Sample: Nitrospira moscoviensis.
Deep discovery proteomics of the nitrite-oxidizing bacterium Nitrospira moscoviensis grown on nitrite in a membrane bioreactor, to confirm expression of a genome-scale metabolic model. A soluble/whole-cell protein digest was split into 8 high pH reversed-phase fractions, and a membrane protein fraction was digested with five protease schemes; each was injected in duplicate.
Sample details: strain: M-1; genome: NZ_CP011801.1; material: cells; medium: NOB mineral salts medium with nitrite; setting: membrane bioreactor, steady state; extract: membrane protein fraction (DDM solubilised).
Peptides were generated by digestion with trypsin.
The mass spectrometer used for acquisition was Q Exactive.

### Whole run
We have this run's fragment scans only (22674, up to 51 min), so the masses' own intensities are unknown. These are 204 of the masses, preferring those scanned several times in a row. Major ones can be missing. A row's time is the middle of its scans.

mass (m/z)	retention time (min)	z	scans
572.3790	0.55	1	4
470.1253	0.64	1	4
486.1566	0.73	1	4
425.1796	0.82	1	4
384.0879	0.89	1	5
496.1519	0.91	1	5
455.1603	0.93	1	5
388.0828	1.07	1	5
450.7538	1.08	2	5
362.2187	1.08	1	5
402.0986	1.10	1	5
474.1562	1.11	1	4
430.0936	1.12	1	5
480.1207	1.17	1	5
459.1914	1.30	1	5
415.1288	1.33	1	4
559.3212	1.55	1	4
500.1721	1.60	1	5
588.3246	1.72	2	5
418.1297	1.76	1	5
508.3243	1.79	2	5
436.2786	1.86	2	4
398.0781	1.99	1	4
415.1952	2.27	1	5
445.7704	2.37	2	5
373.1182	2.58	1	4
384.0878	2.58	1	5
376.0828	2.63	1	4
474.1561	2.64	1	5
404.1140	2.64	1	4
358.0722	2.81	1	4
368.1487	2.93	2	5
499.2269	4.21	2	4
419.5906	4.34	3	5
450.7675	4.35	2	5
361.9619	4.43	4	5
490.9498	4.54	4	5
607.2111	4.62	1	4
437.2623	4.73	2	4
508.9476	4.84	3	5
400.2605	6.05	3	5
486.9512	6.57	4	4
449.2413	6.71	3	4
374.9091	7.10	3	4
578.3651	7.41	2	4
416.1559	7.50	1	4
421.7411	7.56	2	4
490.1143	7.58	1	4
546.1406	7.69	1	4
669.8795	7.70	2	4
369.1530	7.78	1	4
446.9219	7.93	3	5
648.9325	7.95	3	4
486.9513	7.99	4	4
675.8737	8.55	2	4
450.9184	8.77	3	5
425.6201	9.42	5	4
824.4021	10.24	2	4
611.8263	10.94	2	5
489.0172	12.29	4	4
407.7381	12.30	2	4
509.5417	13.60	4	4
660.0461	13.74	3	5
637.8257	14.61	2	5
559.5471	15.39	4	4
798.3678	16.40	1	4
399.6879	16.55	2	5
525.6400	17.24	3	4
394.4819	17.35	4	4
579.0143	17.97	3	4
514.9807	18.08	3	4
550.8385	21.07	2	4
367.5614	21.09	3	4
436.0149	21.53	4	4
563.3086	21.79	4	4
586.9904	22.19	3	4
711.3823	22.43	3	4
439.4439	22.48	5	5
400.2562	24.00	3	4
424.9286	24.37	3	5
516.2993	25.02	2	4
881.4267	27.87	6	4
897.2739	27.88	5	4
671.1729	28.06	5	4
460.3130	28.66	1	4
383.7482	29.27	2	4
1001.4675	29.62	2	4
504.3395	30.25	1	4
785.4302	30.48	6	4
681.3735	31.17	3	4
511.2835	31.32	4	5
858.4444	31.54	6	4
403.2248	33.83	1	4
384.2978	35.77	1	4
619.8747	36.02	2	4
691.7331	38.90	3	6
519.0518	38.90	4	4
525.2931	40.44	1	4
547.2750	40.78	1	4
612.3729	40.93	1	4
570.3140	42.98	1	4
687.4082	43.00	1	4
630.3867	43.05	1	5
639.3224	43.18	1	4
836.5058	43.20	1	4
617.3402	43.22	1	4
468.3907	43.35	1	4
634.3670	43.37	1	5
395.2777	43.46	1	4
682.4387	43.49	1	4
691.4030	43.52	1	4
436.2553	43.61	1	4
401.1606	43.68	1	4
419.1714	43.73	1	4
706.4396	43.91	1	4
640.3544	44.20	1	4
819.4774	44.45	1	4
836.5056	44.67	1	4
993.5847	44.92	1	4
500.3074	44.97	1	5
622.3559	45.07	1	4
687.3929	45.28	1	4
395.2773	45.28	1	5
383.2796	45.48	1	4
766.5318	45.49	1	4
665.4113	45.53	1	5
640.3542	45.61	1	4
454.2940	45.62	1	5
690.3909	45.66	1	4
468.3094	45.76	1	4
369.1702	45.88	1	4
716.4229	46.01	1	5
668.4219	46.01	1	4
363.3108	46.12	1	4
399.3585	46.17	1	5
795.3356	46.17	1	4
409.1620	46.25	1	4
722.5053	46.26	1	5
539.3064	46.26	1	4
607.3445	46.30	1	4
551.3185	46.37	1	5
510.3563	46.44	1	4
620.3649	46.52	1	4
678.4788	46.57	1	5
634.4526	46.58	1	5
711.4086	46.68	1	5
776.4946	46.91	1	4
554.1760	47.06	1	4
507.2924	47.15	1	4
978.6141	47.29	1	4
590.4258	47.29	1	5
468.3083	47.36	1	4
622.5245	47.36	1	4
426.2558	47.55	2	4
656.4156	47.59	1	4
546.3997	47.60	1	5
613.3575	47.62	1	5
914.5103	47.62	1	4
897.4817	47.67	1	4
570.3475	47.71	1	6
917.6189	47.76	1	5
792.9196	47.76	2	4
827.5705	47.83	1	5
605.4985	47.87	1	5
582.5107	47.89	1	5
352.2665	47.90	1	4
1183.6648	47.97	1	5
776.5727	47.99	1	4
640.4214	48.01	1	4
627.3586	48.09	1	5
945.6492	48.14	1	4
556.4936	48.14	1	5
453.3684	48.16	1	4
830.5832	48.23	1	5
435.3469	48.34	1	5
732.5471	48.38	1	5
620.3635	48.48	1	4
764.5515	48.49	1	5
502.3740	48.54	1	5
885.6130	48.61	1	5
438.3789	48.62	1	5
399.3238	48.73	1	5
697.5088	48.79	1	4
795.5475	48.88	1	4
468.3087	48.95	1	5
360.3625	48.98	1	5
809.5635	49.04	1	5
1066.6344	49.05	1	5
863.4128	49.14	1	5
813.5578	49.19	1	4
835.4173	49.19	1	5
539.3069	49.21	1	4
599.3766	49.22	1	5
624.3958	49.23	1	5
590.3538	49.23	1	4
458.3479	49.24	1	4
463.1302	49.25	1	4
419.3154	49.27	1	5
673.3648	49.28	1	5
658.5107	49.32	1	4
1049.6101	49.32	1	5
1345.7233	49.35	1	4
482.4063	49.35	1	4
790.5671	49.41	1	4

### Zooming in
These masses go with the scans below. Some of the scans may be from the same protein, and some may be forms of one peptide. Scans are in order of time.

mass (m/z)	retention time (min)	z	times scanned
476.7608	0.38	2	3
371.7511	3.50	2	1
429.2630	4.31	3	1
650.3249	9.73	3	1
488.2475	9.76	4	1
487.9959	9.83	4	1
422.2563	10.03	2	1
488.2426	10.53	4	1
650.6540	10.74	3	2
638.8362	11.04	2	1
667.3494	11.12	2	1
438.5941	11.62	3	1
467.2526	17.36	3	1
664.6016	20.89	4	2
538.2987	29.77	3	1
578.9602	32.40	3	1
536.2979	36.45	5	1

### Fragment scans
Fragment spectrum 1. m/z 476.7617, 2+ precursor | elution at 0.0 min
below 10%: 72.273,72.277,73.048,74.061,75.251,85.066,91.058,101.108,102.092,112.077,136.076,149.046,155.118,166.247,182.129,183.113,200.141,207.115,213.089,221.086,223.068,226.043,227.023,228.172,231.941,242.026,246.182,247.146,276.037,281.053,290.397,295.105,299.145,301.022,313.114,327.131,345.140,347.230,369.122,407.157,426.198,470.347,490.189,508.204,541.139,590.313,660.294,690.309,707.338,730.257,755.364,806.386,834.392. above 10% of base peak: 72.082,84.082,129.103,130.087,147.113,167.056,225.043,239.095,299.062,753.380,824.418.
Suggested sequence: KAYGGETVK, 0.99
Assignments: 147.113: y(1), 246.182: y(2), 347.230: y(3), 590.313: y(6), 753.380: y(7), 824.418: y(8), 200.141: b(2), 707.338: b(7), 129.103: y(1)-H2O, 130.087: y(1)-NH3, 228.172: y(2)-H2O, 182.129: b(2)-H2O, 183.113: b(2)-NH3, 690.309: b(7)-NH3, 101.108: a(1), 345.140: internal GGET, 407.157: internal YGGE, 72.082: immonium V, 74.061: immonium T, 84.082: immonium K-NH3, 136.076: immonium Y

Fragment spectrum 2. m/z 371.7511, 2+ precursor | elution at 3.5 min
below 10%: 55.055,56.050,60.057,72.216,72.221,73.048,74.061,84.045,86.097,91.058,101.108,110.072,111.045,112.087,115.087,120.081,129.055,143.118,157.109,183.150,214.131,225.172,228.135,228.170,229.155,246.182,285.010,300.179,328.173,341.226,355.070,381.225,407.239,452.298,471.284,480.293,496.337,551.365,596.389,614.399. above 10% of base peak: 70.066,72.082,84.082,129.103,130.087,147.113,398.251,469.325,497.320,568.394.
Suggested sequence: RIAGVVK, 0.90
Assignments: 147.113: y(1), 246.182: y(2), 341.226: b(3), 398.251: b(4), 497.320: b(5), 596.389: b(6), 129.103: y(1)-H2O, 130.087: y(1)-NH3, 228.170: y(2)-H2O, 229.155: y(2)-NH3, 381.225: b(4)-NH3, 480.293: b(5)-NH3, 469.325: a(5), 568.394: a(6), 228.135: internal AGV, 72.082: immonium V, 84.082: immonium K-NH3, 86.097: immonium L/I, 101.108: immonium K, 112.087: immonium R-NH3

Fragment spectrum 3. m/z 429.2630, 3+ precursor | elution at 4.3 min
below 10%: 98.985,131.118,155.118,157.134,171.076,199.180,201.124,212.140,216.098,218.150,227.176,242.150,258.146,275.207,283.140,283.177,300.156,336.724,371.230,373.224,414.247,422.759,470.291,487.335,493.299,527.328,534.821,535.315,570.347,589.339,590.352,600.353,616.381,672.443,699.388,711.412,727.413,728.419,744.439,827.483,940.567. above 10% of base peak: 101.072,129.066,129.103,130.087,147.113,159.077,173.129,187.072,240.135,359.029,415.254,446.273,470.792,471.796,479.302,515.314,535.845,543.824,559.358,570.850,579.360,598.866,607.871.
Suggested sequence: AGSIIVRQRGTK, 0.99
Assignments: 147.113: y(1), 589.339: y(5), 373.224: y(6)++, 422.759: y(7)++, 479.302: y(8)++, 535.845: y(9)++, 579.360: y(10)++, 607.871: y(11)++, 129.066: b(2), 216.098: b(3), 129.103: y(1)-H2O, 130.087: y(1)-NH3, 728.419: y(6)-NH3, 827.483: y(7)-NH3, 414.247: y(7)-NH3++, 940.567: y(8)-NH3, 470.792: y(8)-NH3++, 527.328: y(9)-NH3++, 570.850: y(10)-NH3++, 598.866: y(11)-H2O++, 101.072: a(2), 159.077: internal GT, 173.129: internal SI-CO, 199.180: internal II-CO, 201.124: internal SI, 227.176: internal II, 240.135: internal GSI-H2O, 258.146: internal GSI, 371.230: internal GSII
Probable co-eluting peptide: LQERLAK (2+), giving 218.150: y(2), 242.150: b(2), 487.335: y(4), 616.381: y(5), 711.412: b(6), 744.439: y(6)

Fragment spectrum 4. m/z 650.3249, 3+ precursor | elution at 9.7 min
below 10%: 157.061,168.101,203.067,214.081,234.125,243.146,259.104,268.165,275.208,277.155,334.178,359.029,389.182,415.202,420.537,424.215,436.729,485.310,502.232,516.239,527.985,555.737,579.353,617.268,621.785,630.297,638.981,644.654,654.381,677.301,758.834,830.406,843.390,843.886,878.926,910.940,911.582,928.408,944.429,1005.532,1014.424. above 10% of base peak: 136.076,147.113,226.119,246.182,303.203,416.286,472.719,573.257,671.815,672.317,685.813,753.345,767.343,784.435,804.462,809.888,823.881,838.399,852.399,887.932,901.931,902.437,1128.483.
Suggested sequence: GGGSSRNGRDSNPQYLGVK, 0.99
Assignments: 147.113: y(1), 246.182: y(2), 303.203: y(3), 416.286: y(4), 579.353: y(5), 804.462: y(7), 1005.532: y(9), 259.104: b(4), 502.232: b(6), 415.202: b(9)++, 944.429: b(10), 472.719: b(10)++, 516.239: b(11)++, 573.257: b(12)++, 621.785: b(13)++, 685.813: b(14)++, 767.343: b(15)++, 823.881: b(16)++, 852.399: b(17)++, 901.931: b(18)++, 1128.483: b(12)-NH3, 677.301: b(14)-NH3++, 758.834: b(15)-NH3++, 843.390: b(17)-H2O++, 843.886: b(17)-NH3++, 644.654: precursor-NH3+++, 203.067: internal DS, 226.119: internal PQ, 277.155: internal YL, 334.178: internal YLG, 389.182: internal PQY, 136.076: immonium Y, 902.437: b(18)++ 13C

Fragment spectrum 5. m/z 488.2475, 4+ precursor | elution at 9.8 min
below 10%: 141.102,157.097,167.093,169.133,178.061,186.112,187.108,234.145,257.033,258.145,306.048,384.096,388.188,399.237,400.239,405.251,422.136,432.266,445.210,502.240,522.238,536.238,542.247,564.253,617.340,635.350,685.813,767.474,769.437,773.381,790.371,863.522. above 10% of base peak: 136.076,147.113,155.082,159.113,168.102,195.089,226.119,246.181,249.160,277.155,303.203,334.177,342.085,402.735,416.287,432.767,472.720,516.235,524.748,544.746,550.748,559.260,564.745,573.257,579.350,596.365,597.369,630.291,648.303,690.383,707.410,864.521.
Suggested sequence: GGGSSRNGRDSNPQYLGVK via the M+1 peak, 0.99
Assignments: 147.113: y(1), 246.181: y(2), 303.203: y(3), 416.287: y(4), 579.350: y(5), 707.410: y(6), 402.735: y(7)++, 502.240: b(6), 472.720: b(10)++, 516.235: b(11)++, 573.257: b(12)++, 685.813: b(14)++, 690.383: y(6)-NH3, 564.253: b(12)-H2O++, 564.745: b(12)-NH3++, 157.097: internal GV, 226.119: internal PQ, 249.160: internal YL-CO, 277.155: internal YL, 334.177: internal YLG, 136.076: immonium Y

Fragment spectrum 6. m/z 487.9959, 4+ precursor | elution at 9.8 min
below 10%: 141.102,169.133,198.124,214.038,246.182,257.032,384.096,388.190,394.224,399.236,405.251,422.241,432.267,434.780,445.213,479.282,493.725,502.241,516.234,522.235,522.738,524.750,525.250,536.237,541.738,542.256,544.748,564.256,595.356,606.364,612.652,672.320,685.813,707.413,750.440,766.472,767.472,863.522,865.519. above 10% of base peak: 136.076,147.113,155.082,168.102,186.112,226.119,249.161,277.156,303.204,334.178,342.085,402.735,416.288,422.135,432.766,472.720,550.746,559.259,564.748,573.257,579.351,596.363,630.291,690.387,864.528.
The same neutral mass as scan 4, in a different charge state and at about the same time. Shared peaks include that scan's b(11)++, b(12)++, b(14)++, y(1), y(2), y(3), y(4) and y(5).
Suggested sequence: GGGSSRNGRDSNPQYLGVK, 0.99
Assignments: 147.113: y(1), 246.182: y(2), 303.204: y(3), 416.288: y(4), 579.351: y(5), 707.413: y(6), 402.735: y(7)++, 502.241: b(6), 472.720: b(10)++, 516.234: b(11)++, 573.257: b(12)++, 685.813: b(14)++, 690.387: y(6)-NH3, 394.224: y(7)-NH3++, 564.256: b(12)-H2O++, 564.748: b(12)-NH3++, 198.124: internal PQ-CO, 226.119: internal PQ, 249.161: internal YL-CO, 277.156: internal YL, 334.178: internal YLG, 445.213: internal SSRN, 136.076: immonium Y
Probable co-eluting peptide: KNVGPVPGIGHRVK (3+), giving 399.236: b(4), 595.356: b(6), 596.363: y(5), 766.472: y(7), 863.522: y(8)

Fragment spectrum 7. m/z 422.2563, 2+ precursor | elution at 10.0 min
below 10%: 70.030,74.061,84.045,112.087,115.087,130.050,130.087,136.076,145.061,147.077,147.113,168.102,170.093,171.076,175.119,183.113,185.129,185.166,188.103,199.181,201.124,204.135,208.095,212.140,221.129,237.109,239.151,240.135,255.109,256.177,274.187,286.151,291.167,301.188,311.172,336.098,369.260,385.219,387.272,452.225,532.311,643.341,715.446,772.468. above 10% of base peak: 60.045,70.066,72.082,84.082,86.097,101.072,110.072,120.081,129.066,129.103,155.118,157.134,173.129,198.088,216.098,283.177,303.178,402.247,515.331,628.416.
Suggested sequence: AGSIIVRQ, 0.99
Assignments: 147.077: y(1), 303.178: y(2), 402.247: y(3), 515.331: y(4), 628.416: y(5), 715.446: y(6), 772.468: y(7), 129.066: b(2), 216.098: b(3), 130.050: y(1)-NH3, 286.151: y(2)-NH3, 385.219: y(3)-NH3, 198.088: b(3)-H2O, 311.172: b(4)-H2O, 101.072: a(2), 188.103: a(3), 145.061: internal GS, 173.129: internal SI-CO, 183.113: internal SI-H2O, 201.124: internal SI, 256.177: internal VR, 369.260: internal IVR, 60.045: immonium S, 72.082: immonium V, 84.045: immonium Q-NH3, 86.097: immonium L/I, 112.087: immonium R-NH3

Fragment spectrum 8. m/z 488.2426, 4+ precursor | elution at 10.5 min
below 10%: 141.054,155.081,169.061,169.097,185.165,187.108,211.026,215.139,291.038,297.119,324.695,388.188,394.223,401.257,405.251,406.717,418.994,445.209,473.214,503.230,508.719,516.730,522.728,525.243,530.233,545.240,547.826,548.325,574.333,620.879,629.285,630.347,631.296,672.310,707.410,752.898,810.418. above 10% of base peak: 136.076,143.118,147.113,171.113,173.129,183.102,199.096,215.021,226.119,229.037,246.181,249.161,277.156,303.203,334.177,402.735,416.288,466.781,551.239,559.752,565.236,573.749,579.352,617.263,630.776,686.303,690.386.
Relative to scan 6, the neutral mass is about 0.99 Da heavier. The peaks in common include scan 6's y(1), y(2), y(3), y(4), y(5), y(6) and y(7)++. Shifted by that mass, divided by the ion's charge: that scan's b(10)++ to 473.214, b(11)++ to 516.730, b(12)++ to 573.749, b(14)++ to 686.303.
Suggested sequence: GGGSSRN(deam)GRDSNPQYLGVK, 0.90
Assignments: 147.113: y(1), 246.181: y(2), 303.203: y(3), 416.288: y(4), 579.352: y(5), 707.410: y(6), 402.735: y(7)++, 617.263: b(7), 473.214: b(10)++, 516.730: b(11)++, 573.749: b(12)++, 686.303: b(14)++, 690.386: y(6)-NH3, 394.223: y(7)-NH3++, 565.236: b(12)-NH3++, 143.118: internal LG-CO, 171.113: internal LG, 226.119: internal PQ, 249.161: internal YL-CO, 277.156: internal YL, 334.177: internal YLG, 136.076: immonium Y

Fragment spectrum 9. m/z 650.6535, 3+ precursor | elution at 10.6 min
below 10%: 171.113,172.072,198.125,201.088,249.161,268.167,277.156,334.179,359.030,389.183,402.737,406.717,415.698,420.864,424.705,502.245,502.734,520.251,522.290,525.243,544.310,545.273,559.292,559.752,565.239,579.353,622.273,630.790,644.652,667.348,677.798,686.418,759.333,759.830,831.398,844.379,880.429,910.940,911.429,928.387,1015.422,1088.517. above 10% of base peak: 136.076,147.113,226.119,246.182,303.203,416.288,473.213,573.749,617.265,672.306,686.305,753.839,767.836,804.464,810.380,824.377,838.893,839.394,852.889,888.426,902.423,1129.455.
The same neutral mass as scan 8, in a different charge state and at about the same time. Shared peaks include that scan's b(12)++, b(14)++, y(1), y(2), y(3), y(4), y(5) and y(7)++.
Suggested sequence: GGGSSRN(deam)GRDSNPQYLGVK, 0.98
Assignments: 147.113: y(1), 246.182: y(2), 303.203: y(3), 416.288: y(4), 579.353: y(5), 804.464: y(7), 402.737: y(7)++, 667.348: y(12)++, 172.072: b(3), 617.265: b(7), 415.698: b(9)++, 473.213: b(10)++, 573.749: b(12)++, 622.273: b(13)++, 686.305: b(14)++, 767.836: b(15)++, 824.377: b(16)++, 852.889: b(17)++, 902.423: b(18)++, 928.387: b(10)-NH3, 1015.422: b(11)-NH3, 1129.455: b(12)-NH3, 565.239: b(12)-NH3++, 677.798: b(14)-NH3++, 844.379: b(17)-NH3++, 644.652: precursor-H2O+++, 171.113: internal LG, 198.125: internal PQ-CO, 226.119: internal PQ, 249.161: internal YL-CO, 277.156: internal YL, 334.179: internal YLG, 389.183: internal PQY, 559.292: internal PQYLG, 136.076: immonium Y

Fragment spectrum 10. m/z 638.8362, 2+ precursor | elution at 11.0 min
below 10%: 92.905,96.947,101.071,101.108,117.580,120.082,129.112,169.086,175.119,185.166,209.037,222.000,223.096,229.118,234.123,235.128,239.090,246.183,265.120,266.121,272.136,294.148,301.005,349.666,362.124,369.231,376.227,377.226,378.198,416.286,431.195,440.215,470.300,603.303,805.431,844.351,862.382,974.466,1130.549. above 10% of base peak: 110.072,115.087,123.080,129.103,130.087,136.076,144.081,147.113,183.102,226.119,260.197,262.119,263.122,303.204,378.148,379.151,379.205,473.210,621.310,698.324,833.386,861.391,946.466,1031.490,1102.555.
Against scan 4, the neutral mass is about 672.30 Da lighter. Shared peaks include that scan's y(1), y(2), y(3) and y(4). Moved by the same mass, divided by the ion's charge: that scan's b(10) to 272.136 (b(2) here), b(14)++ to 349.666 (b(6)++ here), b(15)++ to 431.195 (b(7)++ here).
Suggested sequence: RDSNPQYLGVK, 0.99
Assignments: 147.113: y(1), 246.183: y(2), 303.204: y(3), 416.286: y(4), 272.136: b(2), 473.210: b(4), 698.324: b(6), 349.666: b(6)++, 861.391: b(7), 431.195: b(7)++, 974.466: b(8), 1031.490: b(9), 1130.549: b(10), 129.103: y(1)-H2O, 130.087: y(1)-NH3, 1102.555: y(10)-H2O, 844.351: b(7)-NH3, 129.112: a(1), 833.386: a(7), 226.119: internal PQ, 101.071: immonium Q, 101.108: immonium K, 136.076: immonium Y

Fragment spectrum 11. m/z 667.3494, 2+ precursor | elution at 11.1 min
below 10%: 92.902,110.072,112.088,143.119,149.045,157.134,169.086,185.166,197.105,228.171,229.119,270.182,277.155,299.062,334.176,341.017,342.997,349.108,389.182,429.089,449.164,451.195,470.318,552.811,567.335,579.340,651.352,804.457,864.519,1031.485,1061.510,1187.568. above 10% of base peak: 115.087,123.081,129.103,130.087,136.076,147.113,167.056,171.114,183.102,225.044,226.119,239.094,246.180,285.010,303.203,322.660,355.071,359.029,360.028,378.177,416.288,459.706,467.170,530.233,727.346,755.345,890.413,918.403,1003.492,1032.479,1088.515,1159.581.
Relative to scan 10, the neutral mass is about 57.03 Da heavier. Shared peaks include that scan's y(1), y(2), y(3) and y(4). Shifted by that mass, divided by the ion's charge: scan 10's b(4) to 530.233 (b(5) here), b(6) to 755.345 (b(7) here), b(6)++ to 378.177 (b(7)++ here), b(7) to 918.403 (b(8) here), b(7)++ to 459.706 (b(8)++ here).
Suggested sequence: GRDSNPQYLGVK, 0.99
Assignments: 147.113: y(1), 246.180: y(2), 303.203: y(3), 416.288: y(4), 579.340: y(5), 804.457: y(7), 530.233: b(5), 755.345: b(7), 378.177: b(7)++, 918.403: b(8), 459.706: b(8)++, 1031.485: b(9), 1088.515: b(10), 1187.568: b(11), 129.103: y(1)-H2O, 130.087: y(1)-NH3, 228.171: y(2)-H2O, 197.105: b(2)-NH3, 451.195: b(8)-NH3++, 727.346: a(7), 890.413: a(8), 1003.492: a(9), 1159.581: a(11), 143.119: internal LG-CO, 171.114: internal LG, 226.119: internal PQ, 270.182: internal LGV, 277.155: internal YL, 334.176: internal YLG, 389.182: internal PQY, 112.088: immonium R-NH3, 136.076: immonium Y

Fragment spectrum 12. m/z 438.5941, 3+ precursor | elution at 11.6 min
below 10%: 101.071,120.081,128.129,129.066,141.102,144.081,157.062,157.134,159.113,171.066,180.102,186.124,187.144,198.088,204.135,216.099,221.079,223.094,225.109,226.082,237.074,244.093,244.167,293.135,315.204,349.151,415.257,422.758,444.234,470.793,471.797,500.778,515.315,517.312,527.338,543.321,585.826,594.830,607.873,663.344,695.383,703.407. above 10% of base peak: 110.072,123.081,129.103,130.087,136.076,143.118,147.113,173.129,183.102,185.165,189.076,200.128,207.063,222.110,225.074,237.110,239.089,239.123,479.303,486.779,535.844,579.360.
Compared with scan 3, this peptide measures about 27.99 Da heavier. The peaks in common include scan 3's y(1), y(7)++, y(8)++, y(9)++, y(10)++ and y(11)++. Moved by the same mass: scan 3's b(2) to 157.062, b(3) to 244.093.
Suggested sequence: (fo)-AGSIIVRQRGTK, 0.85; something else, 0.15
Assignments: 147.113: y(1), 422.758: y(7)++, 479.303: y(8)++, 535.844: y(9)++, 579.360: y(10)++, 607.873: y(11)++, 157.062: b(2), 244.093: b(3), 129.103: y(1)-H2O, 130.087: y(1)-NH3, 470.793: y(8)-NH3++, 226.082: b(3)-H2O, 129.066: a(2), 216.099: a(3), 101.071: immonium Q

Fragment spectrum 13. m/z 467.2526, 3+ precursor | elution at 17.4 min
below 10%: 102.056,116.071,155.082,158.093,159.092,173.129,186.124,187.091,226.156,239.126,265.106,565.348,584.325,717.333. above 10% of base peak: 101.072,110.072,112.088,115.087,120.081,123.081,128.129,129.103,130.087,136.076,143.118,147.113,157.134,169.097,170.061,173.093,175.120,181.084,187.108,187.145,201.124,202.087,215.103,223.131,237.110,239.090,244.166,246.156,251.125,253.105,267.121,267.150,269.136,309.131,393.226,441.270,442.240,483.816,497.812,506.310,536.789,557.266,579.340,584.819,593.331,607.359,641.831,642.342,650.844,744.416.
Suggested sequence: VDLGRDHTLFAR, 0.99
Assignments: 175.120: y(1), 246.156: y(2), 393.226: y(3), 506.310: y(4), 607.359: y(5), 744.416: y(6), 536.789: y(9)++, 593.331: y(10)++, 650.844: y(11)++, 215.103: b(2), 158.093: y(1)-NH3, 584.325: y(10)-H2O++, 584.819: y(10)-NH3++, 187.108: a(2), 442.240: internal DLGR, 110.072: immonium H, 112.088: immonium R-NH3, 120.081: immonium F

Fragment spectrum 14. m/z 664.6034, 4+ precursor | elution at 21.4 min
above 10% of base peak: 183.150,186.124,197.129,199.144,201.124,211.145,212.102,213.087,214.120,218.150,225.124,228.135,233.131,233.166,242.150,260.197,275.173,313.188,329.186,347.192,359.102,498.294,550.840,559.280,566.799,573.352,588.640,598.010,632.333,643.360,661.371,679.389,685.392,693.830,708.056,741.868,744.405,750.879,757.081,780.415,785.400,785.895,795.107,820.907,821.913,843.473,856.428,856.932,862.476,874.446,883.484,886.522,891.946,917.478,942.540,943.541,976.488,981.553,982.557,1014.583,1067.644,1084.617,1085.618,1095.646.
Suggested sequence: VVGKNPTFVAAALNGNHRFTPDEAK via the M+2 peak, 0.80; VVGKNPTFVAAALN(deam)GNHRFTPDEAK via the M+1 peak, 0.05; something else, 0.15
Either deamidation, or the instrument picked a heavier isotope.
Assignments (best match): 218.150: y(2), 347.192: y(3), 785.400: y(14)++, 820.907: y(15)++, 856.428: y(16)++, 199.144: b(2), 843.473: b(8), 942.540: b(9), 1084.617: b(11), 201.124: y(2)-NH3, 329.186: y(3)-H2O, 214.120: internal AAA, 242.150: internal VAA, 313.188: internal VAAA, 785.895: y(14)++ 13C, 856.932: y(16)++ 13C, 943.541: b(9) 13C, 1085.618: b(11) 13C

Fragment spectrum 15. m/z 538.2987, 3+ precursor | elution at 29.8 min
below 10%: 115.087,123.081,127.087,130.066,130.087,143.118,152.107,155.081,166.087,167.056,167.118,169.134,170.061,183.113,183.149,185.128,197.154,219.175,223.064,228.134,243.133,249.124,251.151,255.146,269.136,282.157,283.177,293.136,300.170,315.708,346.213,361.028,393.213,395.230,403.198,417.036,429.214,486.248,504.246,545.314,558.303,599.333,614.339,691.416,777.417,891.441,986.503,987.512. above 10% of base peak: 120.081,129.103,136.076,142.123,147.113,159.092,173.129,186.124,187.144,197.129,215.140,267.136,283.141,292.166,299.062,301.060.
Suggested sequence: ITLNGKWLEYKTF, 0.85; something else, 0.15
Assignments: 166.087: y(1), 267.136: y(2), 395.230: y(3), 986.503: y(7), 215.140: b(2), 249.124: y(2)-H2O, 197.129: b(2)-H2O, 187.144: a(2), 300.170: internal NGK, 393.213: internal YKT, 429.214: internal WLE, 486.248: internal NGKW, 120.081: immonium F, 136.076: immonium Y, 159.092: immonium W

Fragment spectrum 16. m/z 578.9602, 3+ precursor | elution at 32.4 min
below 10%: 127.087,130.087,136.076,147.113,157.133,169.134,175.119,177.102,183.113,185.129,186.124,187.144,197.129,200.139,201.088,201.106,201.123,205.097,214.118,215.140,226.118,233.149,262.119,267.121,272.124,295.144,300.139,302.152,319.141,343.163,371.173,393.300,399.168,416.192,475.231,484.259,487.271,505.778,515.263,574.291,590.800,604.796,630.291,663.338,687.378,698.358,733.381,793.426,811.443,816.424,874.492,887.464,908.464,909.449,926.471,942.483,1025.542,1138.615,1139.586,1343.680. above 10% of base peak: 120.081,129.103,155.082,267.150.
Suggested sequence: FFPGFNVDLGRDHTL, 0.99
Assignments: 233.149: y(2), 698.358: y(6), 811.443: y(7), 926.471: y(8), 1025.542: y(9), 1139.586: y(10), 1343.680: y(12), 295.144: b(2), 215.140: y(2)-H2O, 793.426: y(7)-H2O, 908.464: y(8)-H2O, 909.449: y(8)-NH3, 663.338: y(12)-H2O++, 267.150: a(2), 127.087: internal PG-CO, 155.082: internal PG, 177.102: internal GF-CO, 186.124: internal NV-CO, 205.097: internal GF, 214.118: internal NV, 262.119: internal FN, 302.152: internal FPG, 319.141: internal GFN, 416.192: internal PGFN, 515.263: internal PGFNV, 630.291: internal PGFNVD, 120.081: immonium F

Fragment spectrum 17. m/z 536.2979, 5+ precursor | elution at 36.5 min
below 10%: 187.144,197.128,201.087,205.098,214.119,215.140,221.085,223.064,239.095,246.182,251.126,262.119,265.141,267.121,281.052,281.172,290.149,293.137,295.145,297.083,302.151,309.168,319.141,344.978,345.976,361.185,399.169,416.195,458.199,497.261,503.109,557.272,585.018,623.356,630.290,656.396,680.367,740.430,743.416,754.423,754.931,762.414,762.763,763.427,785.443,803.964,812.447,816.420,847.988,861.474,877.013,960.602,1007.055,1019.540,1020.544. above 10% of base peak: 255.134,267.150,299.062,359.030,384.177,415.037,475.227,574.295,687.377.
Suggested sequence: FFPGFNVDLGRDHTLFARIAGVVK via the M+1 peak, 0.75; something else, 0.25
Assignments: 246.182: y(2), 960.602: y(9), 656.396: y(12)++, 877.013: y(16)++, 585.018: y(16)+++, 623.356: y(17)+++, 743.416: y(20)+++, 762.414: y(21)+++, 295.145: b(2), 267.150: a(2)

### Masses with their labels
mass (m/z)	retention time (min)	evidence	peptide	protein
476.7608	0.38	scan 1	KAYGGETVK	rpmA
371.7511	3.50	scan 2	RIAGVVK	rpmA
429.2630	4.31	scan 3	AGSIIVRQRGTK	rpmA
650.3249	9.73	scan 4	GGGSSRNGRDSNPQYLGVK	rpmA
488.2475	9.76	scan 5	GGGSSRNGRDSNPQYLGVK via the M+1 peak	rpmA
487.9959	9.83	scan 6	GGGSSRNGRDSNPQYLGVK	rpmA
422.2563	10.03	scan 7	AGSIIVRQ	rpmA
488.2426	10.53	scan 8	GGGSSRN(deam)GRDSNPQYLGVK	rpmA
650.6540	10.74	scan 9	GGGSSRN(deam)GRDSNPQYLGVK	rpmA
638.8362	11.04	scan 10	RDSNPQYLGVK	rpmA
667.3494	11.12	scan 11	GRDSNPQYLGVK	rpmA
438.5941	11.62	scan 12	(fo)-AGSIIVRQRGTK	rpmA
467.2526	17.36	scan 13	VDLGRDHTLFAR	rpmA
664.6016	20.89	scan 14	VVGKNPTFVAAALNGNHRFTPDEAK via the M+2 peak (uncertain)	cynS
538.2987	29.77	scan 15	ITLNGKWLEYKTF	cynS
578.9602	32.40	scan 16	FFPGFNVDLGRDHTL	rpmA
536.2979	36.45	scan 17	FFPGFNVDLGRDHTLFARIAGVVK via the M+1 peak (uncertain)	rpmA, if the peptide is right

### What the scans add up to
- Scans 1, 2, 3, 4, 5, 6, 7, 8, 9, 10, 11, 12, 13 and 16: 9 peptides of Large ribosomal subunit protein bL27 (rpmA, A0A0K2G8Y6). These scans cover residues 6-68 of its 87 residues. Scan 17 may belong here too.
- Scans 14 and 15: 2 peptides of Cyanate hydratase (cynS, A0A0K2GAS4). These scans cover residues 27-51 and 134-146 of its 146 residues.